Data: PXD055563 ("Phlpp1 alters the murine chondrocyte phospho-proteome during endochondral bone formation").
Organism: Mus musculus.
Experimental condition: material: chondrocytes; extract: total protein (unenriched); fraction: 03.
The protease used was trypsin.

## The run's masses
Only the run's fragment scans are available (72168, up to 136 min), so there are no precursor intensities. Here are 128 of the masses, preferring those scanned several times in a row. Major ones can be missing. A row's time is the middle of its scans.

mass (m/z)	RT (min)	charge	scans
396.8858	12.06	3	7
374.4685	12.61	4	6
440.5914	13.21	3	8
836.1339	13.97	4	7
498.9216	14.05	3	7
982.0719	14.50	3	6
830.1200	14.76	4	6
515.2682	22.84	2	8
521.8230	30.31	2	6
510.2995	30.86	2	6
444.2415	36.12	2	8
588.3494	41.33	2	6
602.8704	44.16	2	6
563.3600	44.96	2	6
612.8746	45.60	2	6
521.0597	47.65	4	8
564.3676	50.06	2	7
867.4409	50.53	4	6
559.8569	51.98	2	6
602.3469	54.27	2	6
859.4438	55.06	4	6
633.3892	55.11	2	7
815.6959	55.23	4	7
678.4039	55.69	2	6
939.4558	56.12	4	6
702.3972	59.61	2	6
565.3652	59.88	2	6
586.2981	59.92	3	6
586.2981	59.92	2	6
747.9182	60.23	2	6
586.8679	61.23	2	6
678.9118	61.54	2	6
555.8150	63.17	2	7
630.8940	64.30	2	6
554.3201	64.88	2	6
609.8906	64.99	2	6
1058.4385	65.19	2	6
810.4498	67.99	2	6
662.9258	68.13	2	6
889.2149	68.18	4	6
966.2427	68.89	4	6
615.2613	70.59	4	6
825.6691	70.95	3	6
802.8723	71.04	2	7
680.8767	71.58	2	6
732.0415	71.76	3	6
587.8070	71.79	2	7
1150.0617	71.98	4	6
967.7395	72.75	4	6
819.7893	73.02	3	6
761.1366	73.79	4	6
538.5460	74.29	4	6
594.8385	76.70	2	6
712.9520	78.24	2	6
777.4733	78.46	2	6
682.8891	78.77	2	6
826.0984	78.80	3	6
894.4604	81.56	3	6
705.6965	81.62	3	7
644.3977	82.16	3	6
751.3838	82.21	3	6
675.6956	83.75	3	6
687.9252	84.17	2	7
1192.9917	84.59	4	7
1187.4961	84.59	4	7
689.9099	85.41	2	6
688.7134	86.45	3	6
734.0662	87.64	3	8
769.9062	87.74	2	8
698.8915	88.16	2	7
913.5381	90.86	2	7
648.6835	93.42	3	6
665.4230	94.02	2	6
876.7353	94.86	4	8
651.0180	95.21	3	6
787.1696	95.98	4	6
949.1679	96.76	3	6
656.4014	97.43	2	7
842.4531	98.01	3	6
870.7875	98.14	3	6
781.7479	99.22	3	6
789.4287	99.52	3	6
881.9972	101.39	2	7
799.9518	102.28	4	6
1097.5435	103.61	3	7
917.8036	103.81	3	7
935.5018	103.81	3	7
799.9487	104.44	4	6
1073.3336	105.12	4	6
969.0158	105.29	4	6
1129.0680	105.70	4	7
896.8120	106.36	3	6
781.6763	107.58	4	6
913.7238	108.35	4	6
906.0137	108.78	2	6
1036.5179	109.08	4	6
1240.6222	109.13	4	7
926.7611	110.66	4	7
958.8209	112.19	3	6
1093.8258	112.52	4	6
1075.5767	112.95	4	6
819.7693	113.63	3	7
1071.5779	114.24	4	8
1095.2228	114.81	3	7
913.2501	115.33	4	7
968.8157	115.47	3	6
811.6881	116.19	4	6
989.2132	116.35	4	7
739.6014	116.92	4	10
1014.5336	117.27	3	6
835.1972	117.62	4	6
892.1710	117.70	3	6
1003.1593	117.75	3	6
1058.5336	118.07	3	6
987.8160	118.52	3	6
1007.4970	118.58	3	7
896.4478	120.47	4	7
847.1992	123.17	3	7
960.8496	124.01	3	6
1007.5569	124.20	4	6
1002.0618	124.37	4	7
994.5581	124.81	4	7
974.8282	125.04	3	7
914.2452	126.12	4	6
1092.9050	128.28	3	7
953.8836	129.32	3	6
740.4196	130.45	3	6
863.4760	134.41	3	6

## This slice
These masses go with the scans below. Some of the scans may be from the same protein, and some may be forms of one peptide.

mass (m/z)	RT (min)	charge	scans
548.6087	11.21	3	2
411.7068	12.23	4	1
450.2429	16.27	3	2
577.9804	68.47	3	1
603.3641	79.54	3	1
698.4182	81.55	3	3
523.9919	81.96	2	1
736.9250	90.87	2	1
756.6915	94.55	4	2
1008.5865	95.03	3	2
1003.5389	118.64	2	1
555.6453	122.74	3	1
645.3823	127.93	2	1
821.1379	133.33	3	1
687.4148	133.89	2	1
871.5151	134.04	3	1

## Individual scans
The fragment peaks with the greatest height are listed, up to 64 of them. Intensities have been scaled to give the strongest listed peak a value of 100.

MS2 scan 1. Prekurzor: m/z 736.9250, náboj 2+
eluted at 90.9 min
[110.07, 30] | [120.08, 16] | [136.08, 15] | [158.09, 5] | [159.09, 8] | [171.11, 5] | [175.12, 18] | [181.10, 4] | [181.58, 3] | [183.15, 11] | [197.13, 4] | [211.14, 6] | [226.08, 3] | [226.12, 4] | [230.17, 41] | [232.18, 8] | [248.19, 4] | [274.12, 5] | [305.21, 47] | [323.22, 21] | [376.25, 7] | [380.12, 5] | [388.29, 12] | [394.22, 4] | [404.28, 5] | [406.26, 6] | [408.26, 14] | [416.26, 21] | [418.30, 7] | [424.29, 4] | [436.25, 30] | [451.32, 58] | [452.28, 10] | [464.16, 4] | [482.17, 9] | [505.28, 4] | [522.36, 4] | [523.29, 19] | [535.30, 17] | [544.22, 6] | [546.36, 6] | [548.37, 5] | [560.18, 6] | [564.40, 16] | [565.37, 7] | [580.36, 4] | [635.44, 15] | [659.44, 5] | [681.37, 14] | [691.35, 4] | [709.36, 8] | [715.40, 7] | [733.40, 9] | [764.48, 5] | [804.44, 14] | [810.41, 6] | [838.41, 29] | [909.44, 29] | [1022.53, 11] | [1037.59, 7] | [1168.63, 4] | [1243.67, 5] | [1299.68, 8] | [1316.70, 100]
Annotation: 451.32 y_1 | 564.40 y_2 | 635.44 y_3 | 764.48 y_4 | 1037.59 y_6 | 436.25 b_1 | 523.29 b_2 | 709.36 b_3 | 838.41 b_4 | 909.44 b_5 | 1022.53 b_6 | 505.28 b_2-H2O | 691.35 b_3-H2O | 408.26 a_1 | 681.37 a_3 | 810.41 a_4 | 159.09 imm. W | 305.21 tag ion
Peptide matches: {"[+304.2071]-MSWEALK[+304.2071]": "confident, 99%"}
Source protein: Pre-mRNA-splicing factor CWC22 homolog (Cwc22, Q8C5N3)

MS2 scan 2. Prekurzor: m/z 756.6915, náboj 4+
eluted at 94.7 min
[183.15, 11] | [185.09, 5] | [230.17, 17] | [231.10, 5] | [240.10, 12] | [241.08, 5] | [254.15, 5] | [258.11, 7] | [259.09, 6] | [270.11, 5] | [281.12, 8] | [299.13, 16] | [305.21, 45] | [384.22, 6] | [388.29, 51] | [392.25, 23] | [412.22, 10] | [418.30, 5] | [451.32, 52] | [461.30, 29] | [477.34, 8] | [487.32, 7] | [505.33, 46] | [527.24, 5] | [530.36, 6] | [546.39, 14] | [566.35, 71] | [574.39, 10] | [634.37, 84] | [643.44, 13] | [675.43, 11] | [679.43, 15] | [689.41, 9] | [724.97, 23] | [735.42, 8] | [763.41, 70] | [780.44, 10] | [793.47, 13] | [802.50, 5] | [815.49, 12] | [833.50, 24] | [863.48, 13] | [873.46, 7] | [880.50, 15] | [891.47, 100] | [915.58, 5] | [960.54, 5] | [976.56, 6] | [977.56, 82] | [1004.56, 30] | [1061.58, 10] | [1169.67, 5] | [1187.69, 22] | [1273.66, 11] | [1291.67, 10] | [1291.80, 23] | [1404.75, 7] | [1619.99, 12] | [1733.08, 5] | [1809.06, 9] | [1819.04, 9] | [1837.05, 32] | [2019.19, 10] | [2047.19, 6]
Annotation: 451.32 y_1 | 566.35 y_2 | 679.43 y_3 | 793.47 y_4 | 880.50 y_5 | 977.56 y_6 | 1187.69 y_8 | 1619.99 y_9 | 1733.08 y_10 | 392.25 b_1 | 505.33 b_2 | 634.37 b_3 | 763.41 b_4 | 891.47 b_5 | 1004.56 b_6 | 1061.58 b_7 | 1291.67 b_9 | 1404.75 b_10 | 1837.05 b_11 | 2047.19 b_13 | 863.48 y_5-NH3 | 960.54 y_6-NH3 | 1169.67 y_8-H2O | 487.32 b_2-H2O | 873.46 b_5-H2O | 1273.66 b_9-H2O | 1819.04 b_11-H2O | 477.34 a_2 | 735.42 a_4 | 976.56 a_6 | 1809.06 a_11 | 2019.19 a_13 | 185.09 PS internal | 231.10 TE internal | 240.10 EQ-H2O internal | 241.08 EE-H2O internal | 258.11 EQ internal | 259.09 EE internal | 281.12 PSN-H2O internal | 299.13 PSN internal | 412.22 IPSN internal | 527.24 PSNID internal | 530.36 K[+304.2071]P internal | 546.39 IK[+304.2071] internal | 643.44 IK[+304.2071]P internal | 675.43 EIK[+304.2071] internal | 305.21 tag ion
Peptide matches: {"[+304.2071]-SIEEQLGTEIK[+304.2071]PIPSNIDK[+304.2071]": "confident, 99%"}
Source protein: Probable ATP-dependent RNA helicase DDX6 (Ddx6, P54823)

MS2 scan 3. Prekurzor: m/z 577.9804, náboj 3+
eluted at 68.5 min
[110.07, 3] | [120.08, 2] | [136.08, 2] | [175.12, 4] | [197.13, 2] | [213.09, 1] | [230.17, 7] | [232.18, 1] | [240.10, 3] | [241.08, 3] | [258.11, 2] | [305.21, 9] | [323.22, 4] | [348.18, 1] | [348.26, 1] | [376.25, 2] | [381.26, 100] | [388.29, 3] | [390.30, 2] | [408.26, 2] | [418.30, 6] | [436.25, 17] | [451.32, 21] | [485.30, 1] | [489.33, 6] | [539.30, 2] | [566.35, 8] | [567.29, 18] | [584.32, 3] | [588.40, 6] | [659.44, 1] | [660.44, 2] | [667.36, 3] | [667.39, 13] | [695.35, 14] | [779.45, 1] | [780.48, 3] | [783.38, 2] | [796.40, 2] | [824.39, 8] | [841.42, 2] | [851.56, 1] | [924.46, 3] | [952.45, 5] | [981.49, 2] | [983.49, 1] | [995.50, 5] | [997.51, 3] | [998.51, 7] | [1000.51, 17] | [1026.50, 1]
Annotation: 451.32 y_1 | 566.35 y_2 | 667.39 y_3 | 780.48 y_4 | 436.25 b_1 | 567.29 b_2 | 695.35 b_3 | 824.39 b_4 | 952.45 b_5 | 408.26 a_1 | 539.30 a_2 | 667.36 a_3 | 796.40 a_4 | 924.46 a_5 | 305.21 tag ion
Peptide matches: {"[+304.2071]-MMQEQITDK[+304.2071]": "confident, 99%"}
Source protein: Pre-mRNA-splicing factor CWC22 homolog (Cwc22, Q8C5N3)

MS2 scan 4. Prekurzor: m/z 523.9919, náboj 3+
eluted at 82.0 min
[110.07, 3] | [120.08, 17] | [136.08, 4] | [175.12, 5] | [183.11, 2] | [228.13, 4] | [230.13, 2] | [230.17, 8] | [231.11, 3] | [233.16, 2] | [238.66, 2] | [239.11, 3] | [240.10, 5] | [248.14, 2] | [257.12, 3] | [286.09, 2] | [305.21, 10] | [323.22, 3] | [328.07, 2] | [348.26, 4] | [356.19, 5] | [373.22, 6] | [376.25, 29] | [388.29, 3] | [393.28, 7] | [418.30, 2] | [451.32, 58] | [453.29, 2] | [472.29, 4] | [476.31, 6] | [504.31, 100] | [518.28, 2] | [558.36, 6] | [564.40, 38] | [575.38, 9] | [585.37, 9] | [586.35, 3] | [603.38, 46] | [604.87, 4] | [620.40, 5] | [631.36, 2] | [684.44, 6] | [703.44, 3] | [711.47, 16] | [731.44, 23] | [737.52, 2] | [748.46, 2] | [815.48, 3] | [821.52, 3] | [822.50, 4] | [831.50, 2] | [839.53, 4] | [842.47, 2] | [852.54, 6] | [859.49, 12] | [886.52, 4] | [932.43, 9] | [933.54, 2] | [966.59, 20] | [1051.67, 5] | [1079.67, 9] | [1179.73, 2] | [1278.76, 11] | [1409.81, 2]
Annotation: 451.32 y_1 | 564.40 y_2 | 711.47 y_3 | 839.53 y_4 | 376.25 b_1 | 504.31 b_2 | 603.38 b_3 | 731.44 b_4 | 859.49 b_5 | 821.52 y_4-H2O | 822.50 y_4-NH3 | 585.37 b_3-H2O | 586.35 b_3-NH3 | 842.47 b_5-NH3 | 348.26 a_1 | 476.31 a_2 | 575.38 a_3 | 703.44 a_4 | 831.50 a_5 | 228.13 QV internal | 257.12 QQ internal | 356.19 QVQ internal | 120.08 imm. F | 305.21 tag ion
Peptide matches: {"[+304.2071]-AQVQQFLK[+304.2071]": "confident, 99%"}
Source protein: WASH complex subunit 5 (Washc5, Q8C2E7)

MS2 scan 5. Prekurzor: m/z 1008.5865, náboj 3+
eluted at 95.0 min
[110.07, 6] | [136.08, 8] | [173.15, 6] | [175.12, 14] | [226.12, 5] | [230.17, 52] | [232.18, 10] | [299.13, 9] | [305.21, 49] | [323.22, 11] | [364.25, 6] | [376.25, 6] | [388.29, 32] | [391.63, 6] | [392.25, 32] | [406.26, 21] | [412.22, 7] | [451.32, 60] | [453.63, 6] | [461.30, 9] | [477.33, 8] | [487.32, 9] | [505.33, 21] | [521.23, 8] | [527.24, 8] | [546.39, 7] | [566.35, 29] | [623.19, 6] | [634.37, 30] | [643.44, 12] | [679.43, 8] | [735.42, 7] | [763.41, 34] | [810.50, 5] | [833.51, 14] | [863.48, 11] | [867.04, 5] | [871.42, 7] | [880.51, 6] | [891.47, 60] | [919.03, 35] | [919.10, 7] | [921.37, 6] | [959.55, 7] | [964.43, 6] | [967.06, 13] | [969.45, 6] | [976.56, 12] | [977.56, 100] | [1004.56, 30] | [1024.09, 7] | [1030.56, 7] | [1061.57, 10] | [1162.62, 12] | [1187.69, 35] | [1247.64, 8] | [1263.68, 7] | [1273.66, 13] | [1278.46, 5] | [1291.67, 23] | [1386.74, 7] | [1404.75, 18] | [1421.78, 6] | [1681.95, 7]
The same neutral mass as scan 2, in a different charge state and at about the same time. Recurring here: scan 2's b_9, b_10, y_1, y_2, y_3, y_5, y_6 and y_8.
Annotation: 451.32 y_1 | 566.35 y_2 | 679.43 y_3 | 880.51 y_5 | 977.56 y_6 | 1187.69 y_8 | 810.50 y_9++ | 867.04 y_10++ | 392.25 b_1 | 505.33 b_2 | 634.37 b_3 | 763.41 b_4 | 891.47 b_5 | 1004.56 b_6 | 1061.57 b_7 | 1162.62 b_8 | 1291.67 b_9 | 1404.75 b_10 | 919.03 b_11++ | 1024.09 b_13++ | 863.48 y_5-NH3 | 959.55 y_6-H2O | 487.32 b_2-H2O | 1273.66 b_9-H2O | 1386.74 b_10-H2O | 364.25 a_1 | 477.33 a_2 | 735.42 a_4 | 976.56 a_6 | 1263.68 a_9 | 299.13 PSN internal | 412.22 IPSN internal | 527.24 PSNID internal | 546.39 IK[+304.2071] internal | 643.44 IK[+304.2071]P internal | 305.21 tag ion
Peptide matches: {"[+304.2071]-SIEEQLGTEIK[+304.2071]PIPSNIDK[+304.2071]": "confident, 99%"}
Source protein: Probable ATP-dependent RNA helicase DDX6 (Ddx6, P54823)

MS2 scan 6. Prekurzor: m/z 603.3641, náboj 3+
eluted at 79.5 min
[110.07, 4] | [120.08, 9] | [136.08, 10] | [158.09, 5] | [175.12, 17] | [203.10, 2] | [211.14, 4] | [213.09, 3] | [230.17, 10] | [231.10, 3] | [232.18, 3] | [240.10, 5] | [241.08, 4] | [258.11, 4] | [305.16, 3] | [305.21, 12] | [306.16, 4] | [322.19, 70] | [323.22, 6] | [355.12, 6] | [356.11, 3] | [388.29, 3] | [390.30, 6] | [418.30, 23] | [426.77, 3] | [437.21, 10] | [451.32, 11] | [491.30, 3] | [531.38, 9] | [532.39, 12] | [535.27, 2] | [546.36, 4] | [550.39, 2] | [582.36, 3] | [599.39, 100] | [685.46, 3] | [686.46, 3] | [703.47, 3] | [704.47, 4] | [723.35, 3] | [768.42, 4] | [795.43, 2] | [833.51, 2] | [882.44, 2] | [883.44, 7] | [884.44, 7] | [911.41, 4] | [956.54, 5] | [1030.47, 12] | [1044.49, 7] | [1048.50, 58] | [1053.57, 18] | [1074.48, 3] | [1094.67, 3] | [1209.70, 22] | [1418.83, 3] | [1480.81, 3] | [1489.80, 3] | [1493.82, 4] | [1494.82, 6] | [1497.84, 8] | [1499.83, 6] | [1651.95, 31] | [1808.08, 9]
Annotation: 175.12 y_1 | 599.39 y_5 | 956.54 y_8 | 426.77 b_2++ | 491.30 b_3++ | 1094.67 b_4 | 1209.70 b_5 | 158.09 y_1-NH3 | 582.36 y_5-NH3 | 1808.08 parent | 305.21 tag ion
Peptide matches: {"[+304.2071]-K[+304.2071]DELDPLLTR": "confident, 98%"}
Source protein: Pre-mRNA-splicing factor CWC22 homolog (Cwc22, Q8C5N3)

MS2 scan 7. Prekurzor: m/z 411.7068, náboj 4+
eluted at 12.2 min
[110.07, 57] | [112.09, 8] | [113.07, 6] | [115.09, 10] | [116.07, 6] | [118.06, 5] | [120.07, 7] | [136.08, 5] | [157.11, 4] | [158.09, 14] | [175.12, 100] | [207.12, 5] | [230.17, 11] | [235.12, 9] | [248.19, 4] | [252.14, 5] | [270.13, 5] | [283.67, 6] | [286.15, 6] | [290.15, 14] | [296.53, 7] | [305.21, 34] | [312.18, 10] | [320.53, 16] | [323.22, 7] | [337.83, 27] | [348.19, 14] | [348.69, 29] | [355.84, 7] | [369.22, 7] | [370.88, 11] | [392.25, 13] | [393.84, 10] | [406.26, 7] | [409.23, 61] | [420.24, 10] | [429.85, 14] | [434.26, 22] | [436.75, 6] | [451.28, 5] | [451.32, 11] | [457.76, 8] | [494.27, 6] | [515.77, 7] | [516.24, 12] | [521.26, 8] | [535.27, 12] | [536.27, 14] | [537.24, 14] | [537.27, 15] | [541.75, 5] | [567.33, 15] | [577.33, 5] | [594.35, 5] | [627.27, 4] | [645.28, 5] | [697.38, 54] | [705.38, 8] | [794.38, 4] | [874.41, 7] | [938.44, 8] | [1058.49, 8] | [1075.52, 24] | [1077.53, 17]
Annotation: 175.12 y_1 | 290.15 y_2 | 516.24 y_4 | 645.28 y_5 | 938.44 y_7 | 541.75 y_9++ | 434.26 b_1 | 157.11 y_1-H2O | 158.09 y_1-NH3 | 627.27 y_5-H2O | 406.26 a_1 | 110.07 imm. H | 112.09 imm. R-NH3 | 305.21 tag ion
Peptide matches: {"[+304.2071]-EQGSHREPEDR": "confident, 99%"}
Source protein: Pre-mRNA-splicing factor CWC22 homolog (Cwc22, Q8C5N3)

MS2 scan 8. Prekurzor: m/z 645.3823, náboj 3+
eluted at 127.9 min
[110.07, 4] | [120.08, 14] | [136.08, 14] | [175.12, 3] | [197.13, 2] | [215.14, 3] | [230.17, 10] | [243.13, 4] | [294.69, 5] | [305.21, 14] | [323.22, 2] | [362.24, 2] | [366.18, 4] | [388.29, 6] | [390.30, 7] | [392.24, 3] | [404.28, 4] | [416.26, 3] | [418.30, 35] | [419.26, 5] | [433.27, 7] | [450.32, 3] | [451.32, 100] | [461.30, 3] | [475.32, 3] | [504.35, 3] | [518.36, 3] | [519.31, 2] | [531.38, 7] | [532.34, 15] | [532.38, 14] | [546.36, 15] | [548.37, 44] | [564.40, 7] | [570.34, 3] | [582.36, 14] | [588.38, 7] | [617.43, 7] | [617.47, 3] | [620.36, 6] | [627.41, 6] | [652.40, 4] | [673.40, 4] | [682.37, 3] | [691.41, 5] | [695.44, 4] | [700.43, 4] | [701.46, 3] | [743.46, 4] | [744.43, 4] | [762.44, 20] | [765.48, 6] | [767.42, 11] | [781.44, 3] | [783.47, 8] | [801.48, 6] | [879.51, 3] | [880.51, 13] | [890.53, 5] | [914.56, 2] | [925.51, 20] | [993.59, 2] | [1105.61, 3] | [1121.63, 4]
Annotation: 451.32 y_1 | 582.36 y_2 | 695.44 y_3 | 418.30 b_1 | 691.41 b_3 | 762.44 b_4 | 925.51 b_5 | 673.40 b_3-H2O | 744.43 b_4-H2O | 390.30 a_1 | 215.14 LE-CO internal | 243.13 LE internal | 136.08 imm. Y | 305.21 tag ion
Peptide matches: {"[+304.2071]-IWSAYLEAIMK[+304.2071] as its M+1 isotope": "probable, 90%"}
Source protein: WASH complex subunit 5 (Washc5, Q8C2E7)

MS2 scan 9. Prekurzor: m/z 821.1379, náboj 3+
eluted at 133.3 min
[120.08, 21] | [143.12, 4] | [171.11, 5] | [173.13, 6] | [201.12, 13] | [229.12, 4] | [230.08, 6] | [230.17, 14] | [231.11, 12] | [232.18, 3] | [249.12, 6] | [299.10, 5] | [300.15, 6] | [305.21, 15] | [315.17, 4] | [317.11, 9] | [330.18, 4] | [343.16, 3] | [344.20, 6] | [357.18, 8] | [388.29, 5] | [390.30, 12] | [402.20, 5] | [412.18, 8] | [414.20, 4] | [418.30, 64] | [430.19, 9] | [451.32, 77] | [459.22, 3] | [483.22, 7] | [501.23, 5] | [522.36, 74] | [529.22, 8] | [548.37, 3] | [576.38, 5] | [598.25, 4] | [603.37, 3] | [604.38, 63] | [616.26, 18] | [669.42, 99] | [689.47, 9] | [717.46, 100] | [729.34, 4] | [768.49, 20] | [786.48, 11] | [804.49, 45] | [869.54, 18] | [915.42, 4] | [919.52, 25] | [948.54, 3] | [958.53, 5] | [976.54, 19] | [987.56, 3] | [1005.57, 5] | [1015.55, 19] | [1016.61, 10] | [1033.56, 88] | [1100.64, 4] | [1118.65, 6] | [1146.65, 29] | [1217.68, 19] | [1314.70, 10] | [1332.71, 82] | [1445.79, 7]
Annotation: 451.32 y_1 | 522.36 y_2 | 669.42 y_3 | 768.49 y_4 | 869.54 y_5 | 1016.61 y_6 | 418.30 b_1 | 604.38 b_2 | 717.46 b_3 | 804.49 b_4 | 919.52 b_5 | 976.54 b_6 | 1033.56 b_7 | 1146.65 b_8 | 1217.68 b_9 | 1332.71 b_10 | 1445.79 b_11 | 786.48 b_4-H2O | 958.53 b_6-H2O | 1015.55 b_7-H2O | 1314.70 b_10-H2O | 390.30 a_1 | 576.38 a_2 | 689.47 a_3 | 948.54 a_6 | 1005.57 a_7 | 1118.65 a_8 | 143.12 GL-CO internal | 171.11 GL internal | 173.13 IS-CO internal | 201.12 IS internal | 229.12 DI internal | 230.08 N[+0.9840]GG internal | 231.11 FT-H2O internal | 249.12 FT internal | 300.15 LAD internal | 317.11 SN[+0.9840]GG internal | 343.16 N[+0.9840]GGL internal | 357.18 GLAD internal | 120.08 imm. F | 305.21 tag ion
Peptide matches: {"[+304.2071]-IWISN[+0.9840]GGLADIFTVFAK[+304.2071]": "confident, 99%"}
Source protein: Very long-chain specific acyl-CoA dehydrogenase, mitochondrial (Acadvl, P50544)

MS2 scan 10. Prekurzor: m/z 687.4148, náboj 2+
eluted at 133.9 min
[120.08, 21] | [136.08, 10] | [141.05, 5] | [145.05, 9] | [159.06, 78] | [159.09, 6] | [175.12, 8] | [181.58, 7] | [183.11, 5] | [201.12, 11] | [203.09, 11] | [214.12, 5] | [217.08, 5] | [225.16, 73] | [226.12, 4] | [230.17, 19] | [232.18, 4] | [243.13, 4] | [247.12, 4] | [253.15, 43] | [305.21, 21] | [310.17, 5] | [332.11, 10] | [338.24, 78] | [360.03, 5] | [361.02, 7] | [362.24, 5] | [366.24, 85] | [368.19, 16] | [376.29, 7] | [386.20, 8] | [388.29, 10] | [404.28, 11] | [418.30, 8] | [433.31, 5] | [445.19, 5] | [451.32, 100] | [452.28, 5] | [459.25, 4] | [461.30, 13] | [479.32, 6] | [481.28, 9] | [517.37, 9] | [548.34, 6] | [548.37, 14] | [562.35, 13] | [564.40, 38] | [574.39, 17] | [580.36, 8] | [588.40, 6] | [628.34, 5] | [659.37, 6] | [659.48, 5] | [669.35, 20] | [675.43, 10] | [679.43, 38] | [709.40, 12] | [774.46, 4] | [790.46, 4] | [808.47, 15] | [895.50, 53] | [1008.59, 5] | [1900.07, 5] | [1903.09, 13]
Annotation: no ion series assigned
Peptide matches: none found

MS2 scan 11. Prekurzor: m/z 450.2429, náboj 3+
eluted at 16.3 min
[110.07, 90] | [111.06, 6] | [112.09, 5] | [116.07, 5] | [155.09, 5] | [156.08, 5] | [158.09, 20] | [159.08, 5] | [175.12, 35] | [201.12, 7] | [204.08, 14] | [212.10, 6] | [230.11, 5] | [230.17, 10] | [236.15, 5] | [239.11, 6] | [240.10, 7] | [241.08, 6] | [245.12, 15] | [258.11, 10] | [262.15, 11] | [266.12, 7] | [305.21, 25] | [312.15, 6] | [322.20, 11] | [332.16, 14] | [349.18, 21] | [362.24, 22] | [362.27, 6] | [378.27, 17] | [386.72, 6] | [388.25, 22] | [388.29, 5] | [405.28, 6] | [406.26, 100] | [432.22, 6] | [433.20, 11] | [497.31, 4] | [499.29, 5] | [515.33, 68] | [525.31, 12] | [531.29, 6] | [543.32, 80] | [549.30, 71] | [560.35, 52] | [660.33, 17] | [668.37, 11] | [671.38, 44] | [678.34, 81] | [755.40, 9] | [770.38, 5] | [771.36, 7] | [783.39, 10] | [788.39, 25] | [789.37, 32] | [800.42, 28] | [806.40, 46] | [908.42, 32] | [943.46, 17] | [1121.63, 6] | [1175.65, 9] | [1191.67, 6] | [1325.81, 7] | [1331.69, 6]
Annotation: 175.12 y_1 | 262.15 y_2 | 349.18 y_3 | 549.30 y_5 | 678.34 y_6 | 806.40 y_7 | 943.46 y_8 | 406.26 b_1 | 543.32 b_2 | 671.38 b_3 | 800.42 b_4 | 158.09 y_1-NH3 | 245.12 y_2-NH3 | 332.16 y_3-NH3 | 432.22 y_4-H2O | 433.20 y_4-NH3 | 531.29 y_5-H2O | 660.33 y_6-H2O | 788.39 y_7-H2O | 789.37 y_7-NH3 | 525.31 b_2-H2O | 783.39 b_4-NH3 | 378.27 a_1 | 515.33 a_2 | 201.12 VT internal | 230.11 QE-CO internal | 240.10 QE-H2O internal | 258.11 QE internal | 266.12 HQ internal | 110.07 imm. H | 112.09 imm. R-NH3 | 305.21 tag ion
Peptide matches: {"[+304.2071]-THQEVTSSR": "confident, 99%"}
Source protein: WASH complex subunit 5 (Washc5, Q8C2E7)

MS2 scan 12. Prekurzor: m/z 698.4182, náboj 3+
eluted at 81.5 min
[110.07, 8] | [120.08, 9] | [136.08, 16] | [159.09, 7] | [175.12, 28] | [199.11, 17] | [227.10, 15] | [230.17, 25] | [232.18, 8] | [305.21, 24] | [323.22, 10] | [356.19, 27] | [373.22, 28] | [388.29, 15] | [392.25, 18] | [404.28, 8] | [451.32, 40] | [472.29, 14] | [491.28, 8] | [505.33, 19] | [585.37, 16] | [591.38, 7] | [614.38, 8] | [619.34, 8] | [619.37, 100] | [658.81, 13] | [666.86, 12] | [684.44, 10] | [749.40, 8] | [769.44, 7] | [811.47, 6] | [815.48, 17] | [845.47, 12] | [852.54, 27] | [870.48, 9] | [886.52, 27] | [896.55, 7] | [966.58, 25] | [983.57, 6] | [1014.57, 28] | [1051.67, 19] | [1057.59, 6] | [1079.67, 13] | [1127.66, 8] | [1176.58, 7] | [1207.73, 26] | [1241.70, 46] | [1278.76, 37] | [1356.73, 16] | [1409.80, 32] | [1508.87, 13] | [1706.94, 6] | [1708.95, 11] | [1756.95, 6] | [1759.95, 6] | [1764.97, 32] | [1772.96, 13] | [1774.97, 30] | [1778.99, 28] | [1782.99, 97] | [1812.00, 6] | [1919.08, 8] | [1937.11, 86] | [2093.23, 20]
Annotation: 175.12 y_1 | 373.22 y_3 | 472.29 y_4 | 585.37 y_5 | 684.44 y_6 | 815.48 y_7 | 886.52 y_8 | 1014.57 y_9 | 1127.66 y_10 | 1241.70 y_11 | 1356.73 y_12 | 852.54 b_2 | 966.58 b_3 | 1079.67 b_4 | 1207.73 b_5 | 1278.76 b_6 | 1409.80 b_7 | 1508.87 b_8 | 356.19 y_3-NH3 | 1051.67 a_4 | 2093.23 parent | 305.21 tag ion
Peptide matches: {"[+304.2071]-K[+304.2071]DNIQAMVIVPTR": "confident, 99%"}
Source protein: Probable ATP-dependent RNA helicase DDX6 (Ddx6, P54823)

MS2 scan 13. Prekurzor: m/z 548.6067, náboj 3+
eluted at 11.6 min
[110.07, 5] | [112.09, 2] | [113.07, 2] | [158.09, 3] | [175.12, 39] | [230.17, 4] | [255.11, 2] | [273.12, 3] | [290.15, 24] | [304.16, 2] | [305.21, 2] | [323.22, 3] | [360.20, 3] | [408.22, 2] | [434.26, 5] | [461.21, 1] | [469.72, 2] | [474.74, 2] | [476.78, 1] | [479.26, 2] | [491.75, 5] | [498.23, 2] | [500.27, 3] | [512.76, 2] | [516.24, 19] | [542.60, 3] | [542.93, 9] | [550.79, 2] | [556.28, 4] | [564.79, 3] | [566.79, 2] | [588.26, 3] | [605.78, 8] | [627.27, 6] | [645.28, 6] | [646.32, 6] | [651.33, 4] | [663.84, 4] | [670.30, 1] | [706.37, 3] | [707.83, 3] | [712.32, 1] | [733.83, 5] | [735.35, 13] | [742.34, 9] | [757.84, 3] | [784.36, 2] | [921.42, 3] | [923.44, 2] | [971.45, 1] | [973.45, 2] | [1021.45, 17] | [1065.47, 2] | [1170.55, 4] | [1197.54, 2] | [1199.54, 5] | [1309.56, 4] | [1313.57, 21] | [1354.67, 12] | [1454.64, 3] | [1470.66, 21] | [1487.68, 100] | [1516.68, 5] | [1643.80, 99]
The same neutral mass as scan 7, in a different charge state. Recurring here: that scan's b_1, y_1, y_2, y_4 and y_5.
Annotation: 175.12 y_1 | 290.15 y_2 | 516.24 y_4 | 645.28 y_5 | 469.72 y_7++ | 605.78 y_10++ | 434.26 b_1 | 706.37 b_4 | 500.27 b_6++ | 564.79 b_7++ | 1354.67 b_9 | 735.35 b_10++ | 158.09 y_1-NH3 | 273.12 y_2-NH3 | 498.23 y_4-H2O | 627.27 y_5-H2O | 784.36 y_6-NH3 | 921.42 y_7-NH3 | 461.21 y_7-NH3++ | 1065.47 y_9-NH3 | 491.75 b_6-NH3++ | 556.28 b_7-NH3++ | 542.60 parent-H2O+++ | 542.93 parent-NH3+++ | 1643.80 parent | 110.07 imm. H | 112.09 imm. R-NH3 | 305.21 tag ion
Peptide matches: {"[+304.2071]-EQGSHREPEDR": "confident, 99%"}
Source protein: Pre-mRNA-splicing factor CWC22 homolog (Cwc22, Q8C5N3)

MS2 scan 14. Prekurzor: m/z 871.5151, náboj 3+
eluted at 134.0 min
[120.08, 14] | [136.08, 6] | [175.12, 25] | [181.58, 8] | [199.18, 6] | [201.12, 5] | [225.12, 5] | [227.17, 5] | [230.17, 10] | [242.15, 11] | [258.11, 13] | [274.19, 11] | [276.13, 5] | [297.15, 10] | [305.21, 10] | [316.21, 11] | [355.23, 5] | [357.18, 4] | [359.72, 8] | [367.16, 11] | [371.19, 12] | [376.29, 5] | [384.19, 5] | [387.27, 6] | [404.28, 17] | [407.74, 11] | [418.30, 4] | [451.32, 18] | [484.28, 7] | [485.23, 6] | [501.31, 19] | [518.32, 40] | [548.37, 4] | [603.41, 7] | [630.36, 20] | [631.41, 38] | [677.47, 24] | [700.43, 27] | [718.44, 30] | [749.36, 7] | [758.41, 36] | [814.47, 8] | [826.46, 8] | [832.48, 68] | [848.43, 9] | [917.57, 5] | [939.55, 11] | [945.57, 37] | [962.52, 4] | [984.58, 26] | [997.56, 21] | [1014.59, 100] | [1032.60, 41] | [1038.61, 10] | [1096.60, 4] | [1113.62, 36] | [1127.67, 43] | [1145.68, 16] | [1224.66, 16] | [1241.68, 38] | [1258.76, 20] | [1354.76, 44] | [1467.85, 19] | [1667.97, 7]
Annotation: 175.12 y_1 | 274.19 y_2 | 387.27 y_3 | 501.31 y_4 | 630.36 y_5 | 758.41 y_6 | 984.58 y_8 | 1113.62 y_9 | 1241.68 y_10 | 1354.76 y_11 | 1467.85 y_12 | 1667.97 y_14 | 404.28 b_1 | 518.32 b_2 | 631.41 b_3 | 718.44 b_4 | 832.48 b_5 | 945.57 b_6 | 1032.60 b_7 | 1145.68 b_8 | 1258.76 b_9 | 484.28 y_8-NH3++ | 1096.60 y_9-NH3 | 1224.66 y_10-NH3 | 939.55 y_16-NH3++ | 700.43 b_4-H2O | 814.47 b_5-H2O | 1014.59 b_7-H2O | 1127.67 b_8-H2O | 376.29 a_1 | 603.41 a_3 | 917.57 a_6 | 199.18 II-CO internal | 201.12 IS internal | 227.17 II internal | 242.15 IQ internal | 258.11 QE internal | 355.23 IIQ internal | 357.18 ENI internal | 371.19 IQE internal | 485.23 LQEN internal | 305.21 tag ion
Peptide matches: {"[+304.2071]-VNISNISIIIQELLQENIVR": "confident, 99%"}
Source protein: Pre-mRNA-splicing factor CWC22 homolog (Cwc22, Q8C5N3)

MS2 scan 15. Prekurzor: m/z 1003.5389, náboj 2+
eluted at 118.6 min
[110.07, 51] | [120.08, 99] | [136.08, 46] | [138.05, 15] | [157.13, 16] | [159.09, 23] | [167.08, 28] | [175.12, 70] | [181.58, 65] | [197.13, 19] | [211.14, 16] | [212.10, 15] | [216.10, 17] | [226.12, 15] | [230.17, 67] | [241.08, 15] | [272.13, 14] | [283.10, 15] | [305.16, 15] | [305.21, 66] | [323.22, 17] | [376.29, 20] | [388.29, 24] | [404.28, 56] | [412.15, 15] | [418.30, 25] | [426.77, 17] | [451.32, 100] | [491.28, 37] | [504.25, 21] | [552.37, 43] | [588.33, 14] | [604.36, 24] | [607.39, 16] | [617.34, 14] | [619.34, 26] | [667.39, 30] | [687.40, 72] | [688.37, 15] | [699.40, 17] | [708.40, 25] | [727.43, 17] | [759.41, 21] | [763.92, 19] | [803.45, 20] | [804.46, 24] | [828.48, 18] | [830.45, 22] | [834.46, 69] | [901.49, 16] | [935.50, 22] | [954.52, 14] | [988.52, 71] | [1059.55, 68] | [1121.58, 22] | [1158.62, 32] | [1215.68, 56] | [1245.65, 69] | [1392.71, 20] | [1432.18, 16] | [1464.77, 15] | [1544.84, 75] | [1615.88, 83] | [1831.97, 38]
Annotation: no ion series assigned
Peptide matches: no peptide assigned

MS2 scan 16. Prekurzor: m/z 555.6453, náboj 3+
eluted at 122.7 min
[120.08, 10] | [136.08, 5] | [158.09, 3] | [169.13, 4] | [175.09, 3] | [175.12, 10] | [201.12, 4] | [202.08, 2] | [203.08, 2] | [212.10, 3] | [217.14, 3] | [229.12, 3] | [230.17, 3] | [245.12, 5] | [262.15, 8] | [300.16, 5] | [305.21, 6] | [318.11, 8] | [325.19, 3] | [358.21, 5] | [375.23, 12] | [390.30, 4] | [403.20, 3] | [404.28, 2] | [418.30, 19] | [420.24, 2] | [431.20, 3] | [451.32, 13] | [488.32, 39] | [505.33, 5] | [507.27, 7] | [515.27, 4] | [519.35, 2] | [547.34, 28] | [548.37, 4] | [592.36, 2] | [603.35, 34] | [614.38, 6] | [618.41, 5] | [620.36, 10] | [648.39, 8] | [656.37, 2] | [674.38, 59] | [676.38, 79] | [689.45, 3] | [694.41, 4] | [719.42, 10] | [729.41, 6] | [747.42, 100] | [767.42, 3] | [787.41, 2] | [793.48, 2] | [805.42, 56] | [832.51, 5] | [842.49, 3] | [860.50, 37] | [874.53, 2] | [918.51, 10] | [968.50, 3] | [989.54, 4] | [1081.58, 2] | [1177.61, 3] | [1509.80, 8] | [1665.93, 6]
Annotation: 175.12 y_1 | 262.15 y_2 | 375.23 y_3 | 488.32 y_4 | 603.35 y_5 | 674.38 y_6 | 805.42 y_7 | 918.51 y_8 | 989.54 y_9 | 418.30 b_1 | 547.34 b_2 | 676.38 b_3 | 747.42 b_4 | 860.50 b_5 | 1177.61 b_8 | 158.09 y_1-NH3 | 245.12 y_2-NH3 | 358.21 y_3-NH3 | 656.37 y_6-H2O | 787.41 y_7-H2O | 729.41 b_4-H2O | 842.49 b_5-H2O | 390.30 a_1 | 519.35 a_2 | 648.39 a_3 | 719.42 a_4 | 832.51 a_5 | 175.09 MA-CO internal | 201.12 LS internal | 203.08 MA internal | 229.12 DI internal | 300.16 ADI internal | 318.11 MAD internal | 431.20 LMAD internal | 305.21 tag ion
Peptide matches: {"[+304.2071]-LEEALMADILSR": "confident, 99%"}
Source protein: Methyl-CpG-binding domain protein 2 (Mbd2, Q9Z2E1)

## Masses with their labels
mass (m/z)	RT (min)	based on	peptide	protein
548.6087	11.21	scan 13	[+304.2071]-EQGSHREPEDR	Cwc22
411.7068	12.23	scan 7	[+304.2071]-EQGSHREPEDR	Cwc22
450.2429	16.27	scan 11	[+304.2071]-THQEVTSSR	Washc5
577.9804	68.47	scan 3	[+304.2071]-MMQEQITDK[+304.2071]	Cwc22
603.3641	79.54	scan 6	[+304.2071]-K[+304.2071]DELDPLLTR	Cwc22
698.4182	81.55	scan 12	[+304.2071]-K[+304.2071]DNIQAMVIVPTR	Ddx6
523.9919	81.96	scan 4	[+304.2071]-AQVQQFLK[+304.2071]	Washc5
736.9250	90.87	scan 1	[+304.2071]-MSWEALK[+304.2071]	Cwc22
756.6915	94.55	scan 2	[+304.2071]-SIEEQLGTEIK[+304.2071]PIPSNIDK[+304.2071]	Ddx6
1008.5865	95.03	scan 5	[+304.2071]-SIEEQLGTEIK[+304.2071]PIPSNIDK[+304.2071]	Ddx6
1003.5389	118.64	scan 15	unknown	-
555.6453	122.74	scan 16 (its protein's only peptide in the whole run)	[+304.2071]-LEEALMADILSR	Mbd2 (rests on one peptide)
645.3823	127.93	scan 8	[+304.2071]-IWSAYLEAIMK[+304.2071] as its M+1 isotope	Washc5
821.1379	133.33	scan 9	[+304.2071]-IWISN[+0.9840]GGLADIFTVFAK[+304.2071]	Acadvl
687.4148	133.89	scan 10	unknown	-
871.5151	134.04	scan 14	[+304.2071]-VNISNISIIIQELLQENIVR	Cwc22

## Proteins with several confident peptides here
- Scans 1, 3, 6, 7, 13 and 14: 5 peptides of Pre-mRNA-splicing factor CWC22 homolog (Cwc22, Q8C5N3). These scans cover residues 117-126, 139-147, 155-161, 171-190 and 806-816 of its 908 residues.
- Scans 2, 5 and 12: 2 peptides of Probable ATP-dependent RNA helicase DDX6 (Ddx6, P54823). These scans cover residues 162-174 and 448-466 of its 483 residues.
- Scans 4, 8 and 11: 3 peptides of WASH complex subunit 5 (Washc5, Q8C2E7). These scans cover residues 339-346, 851-859 and 940-950 of its 1159 residues.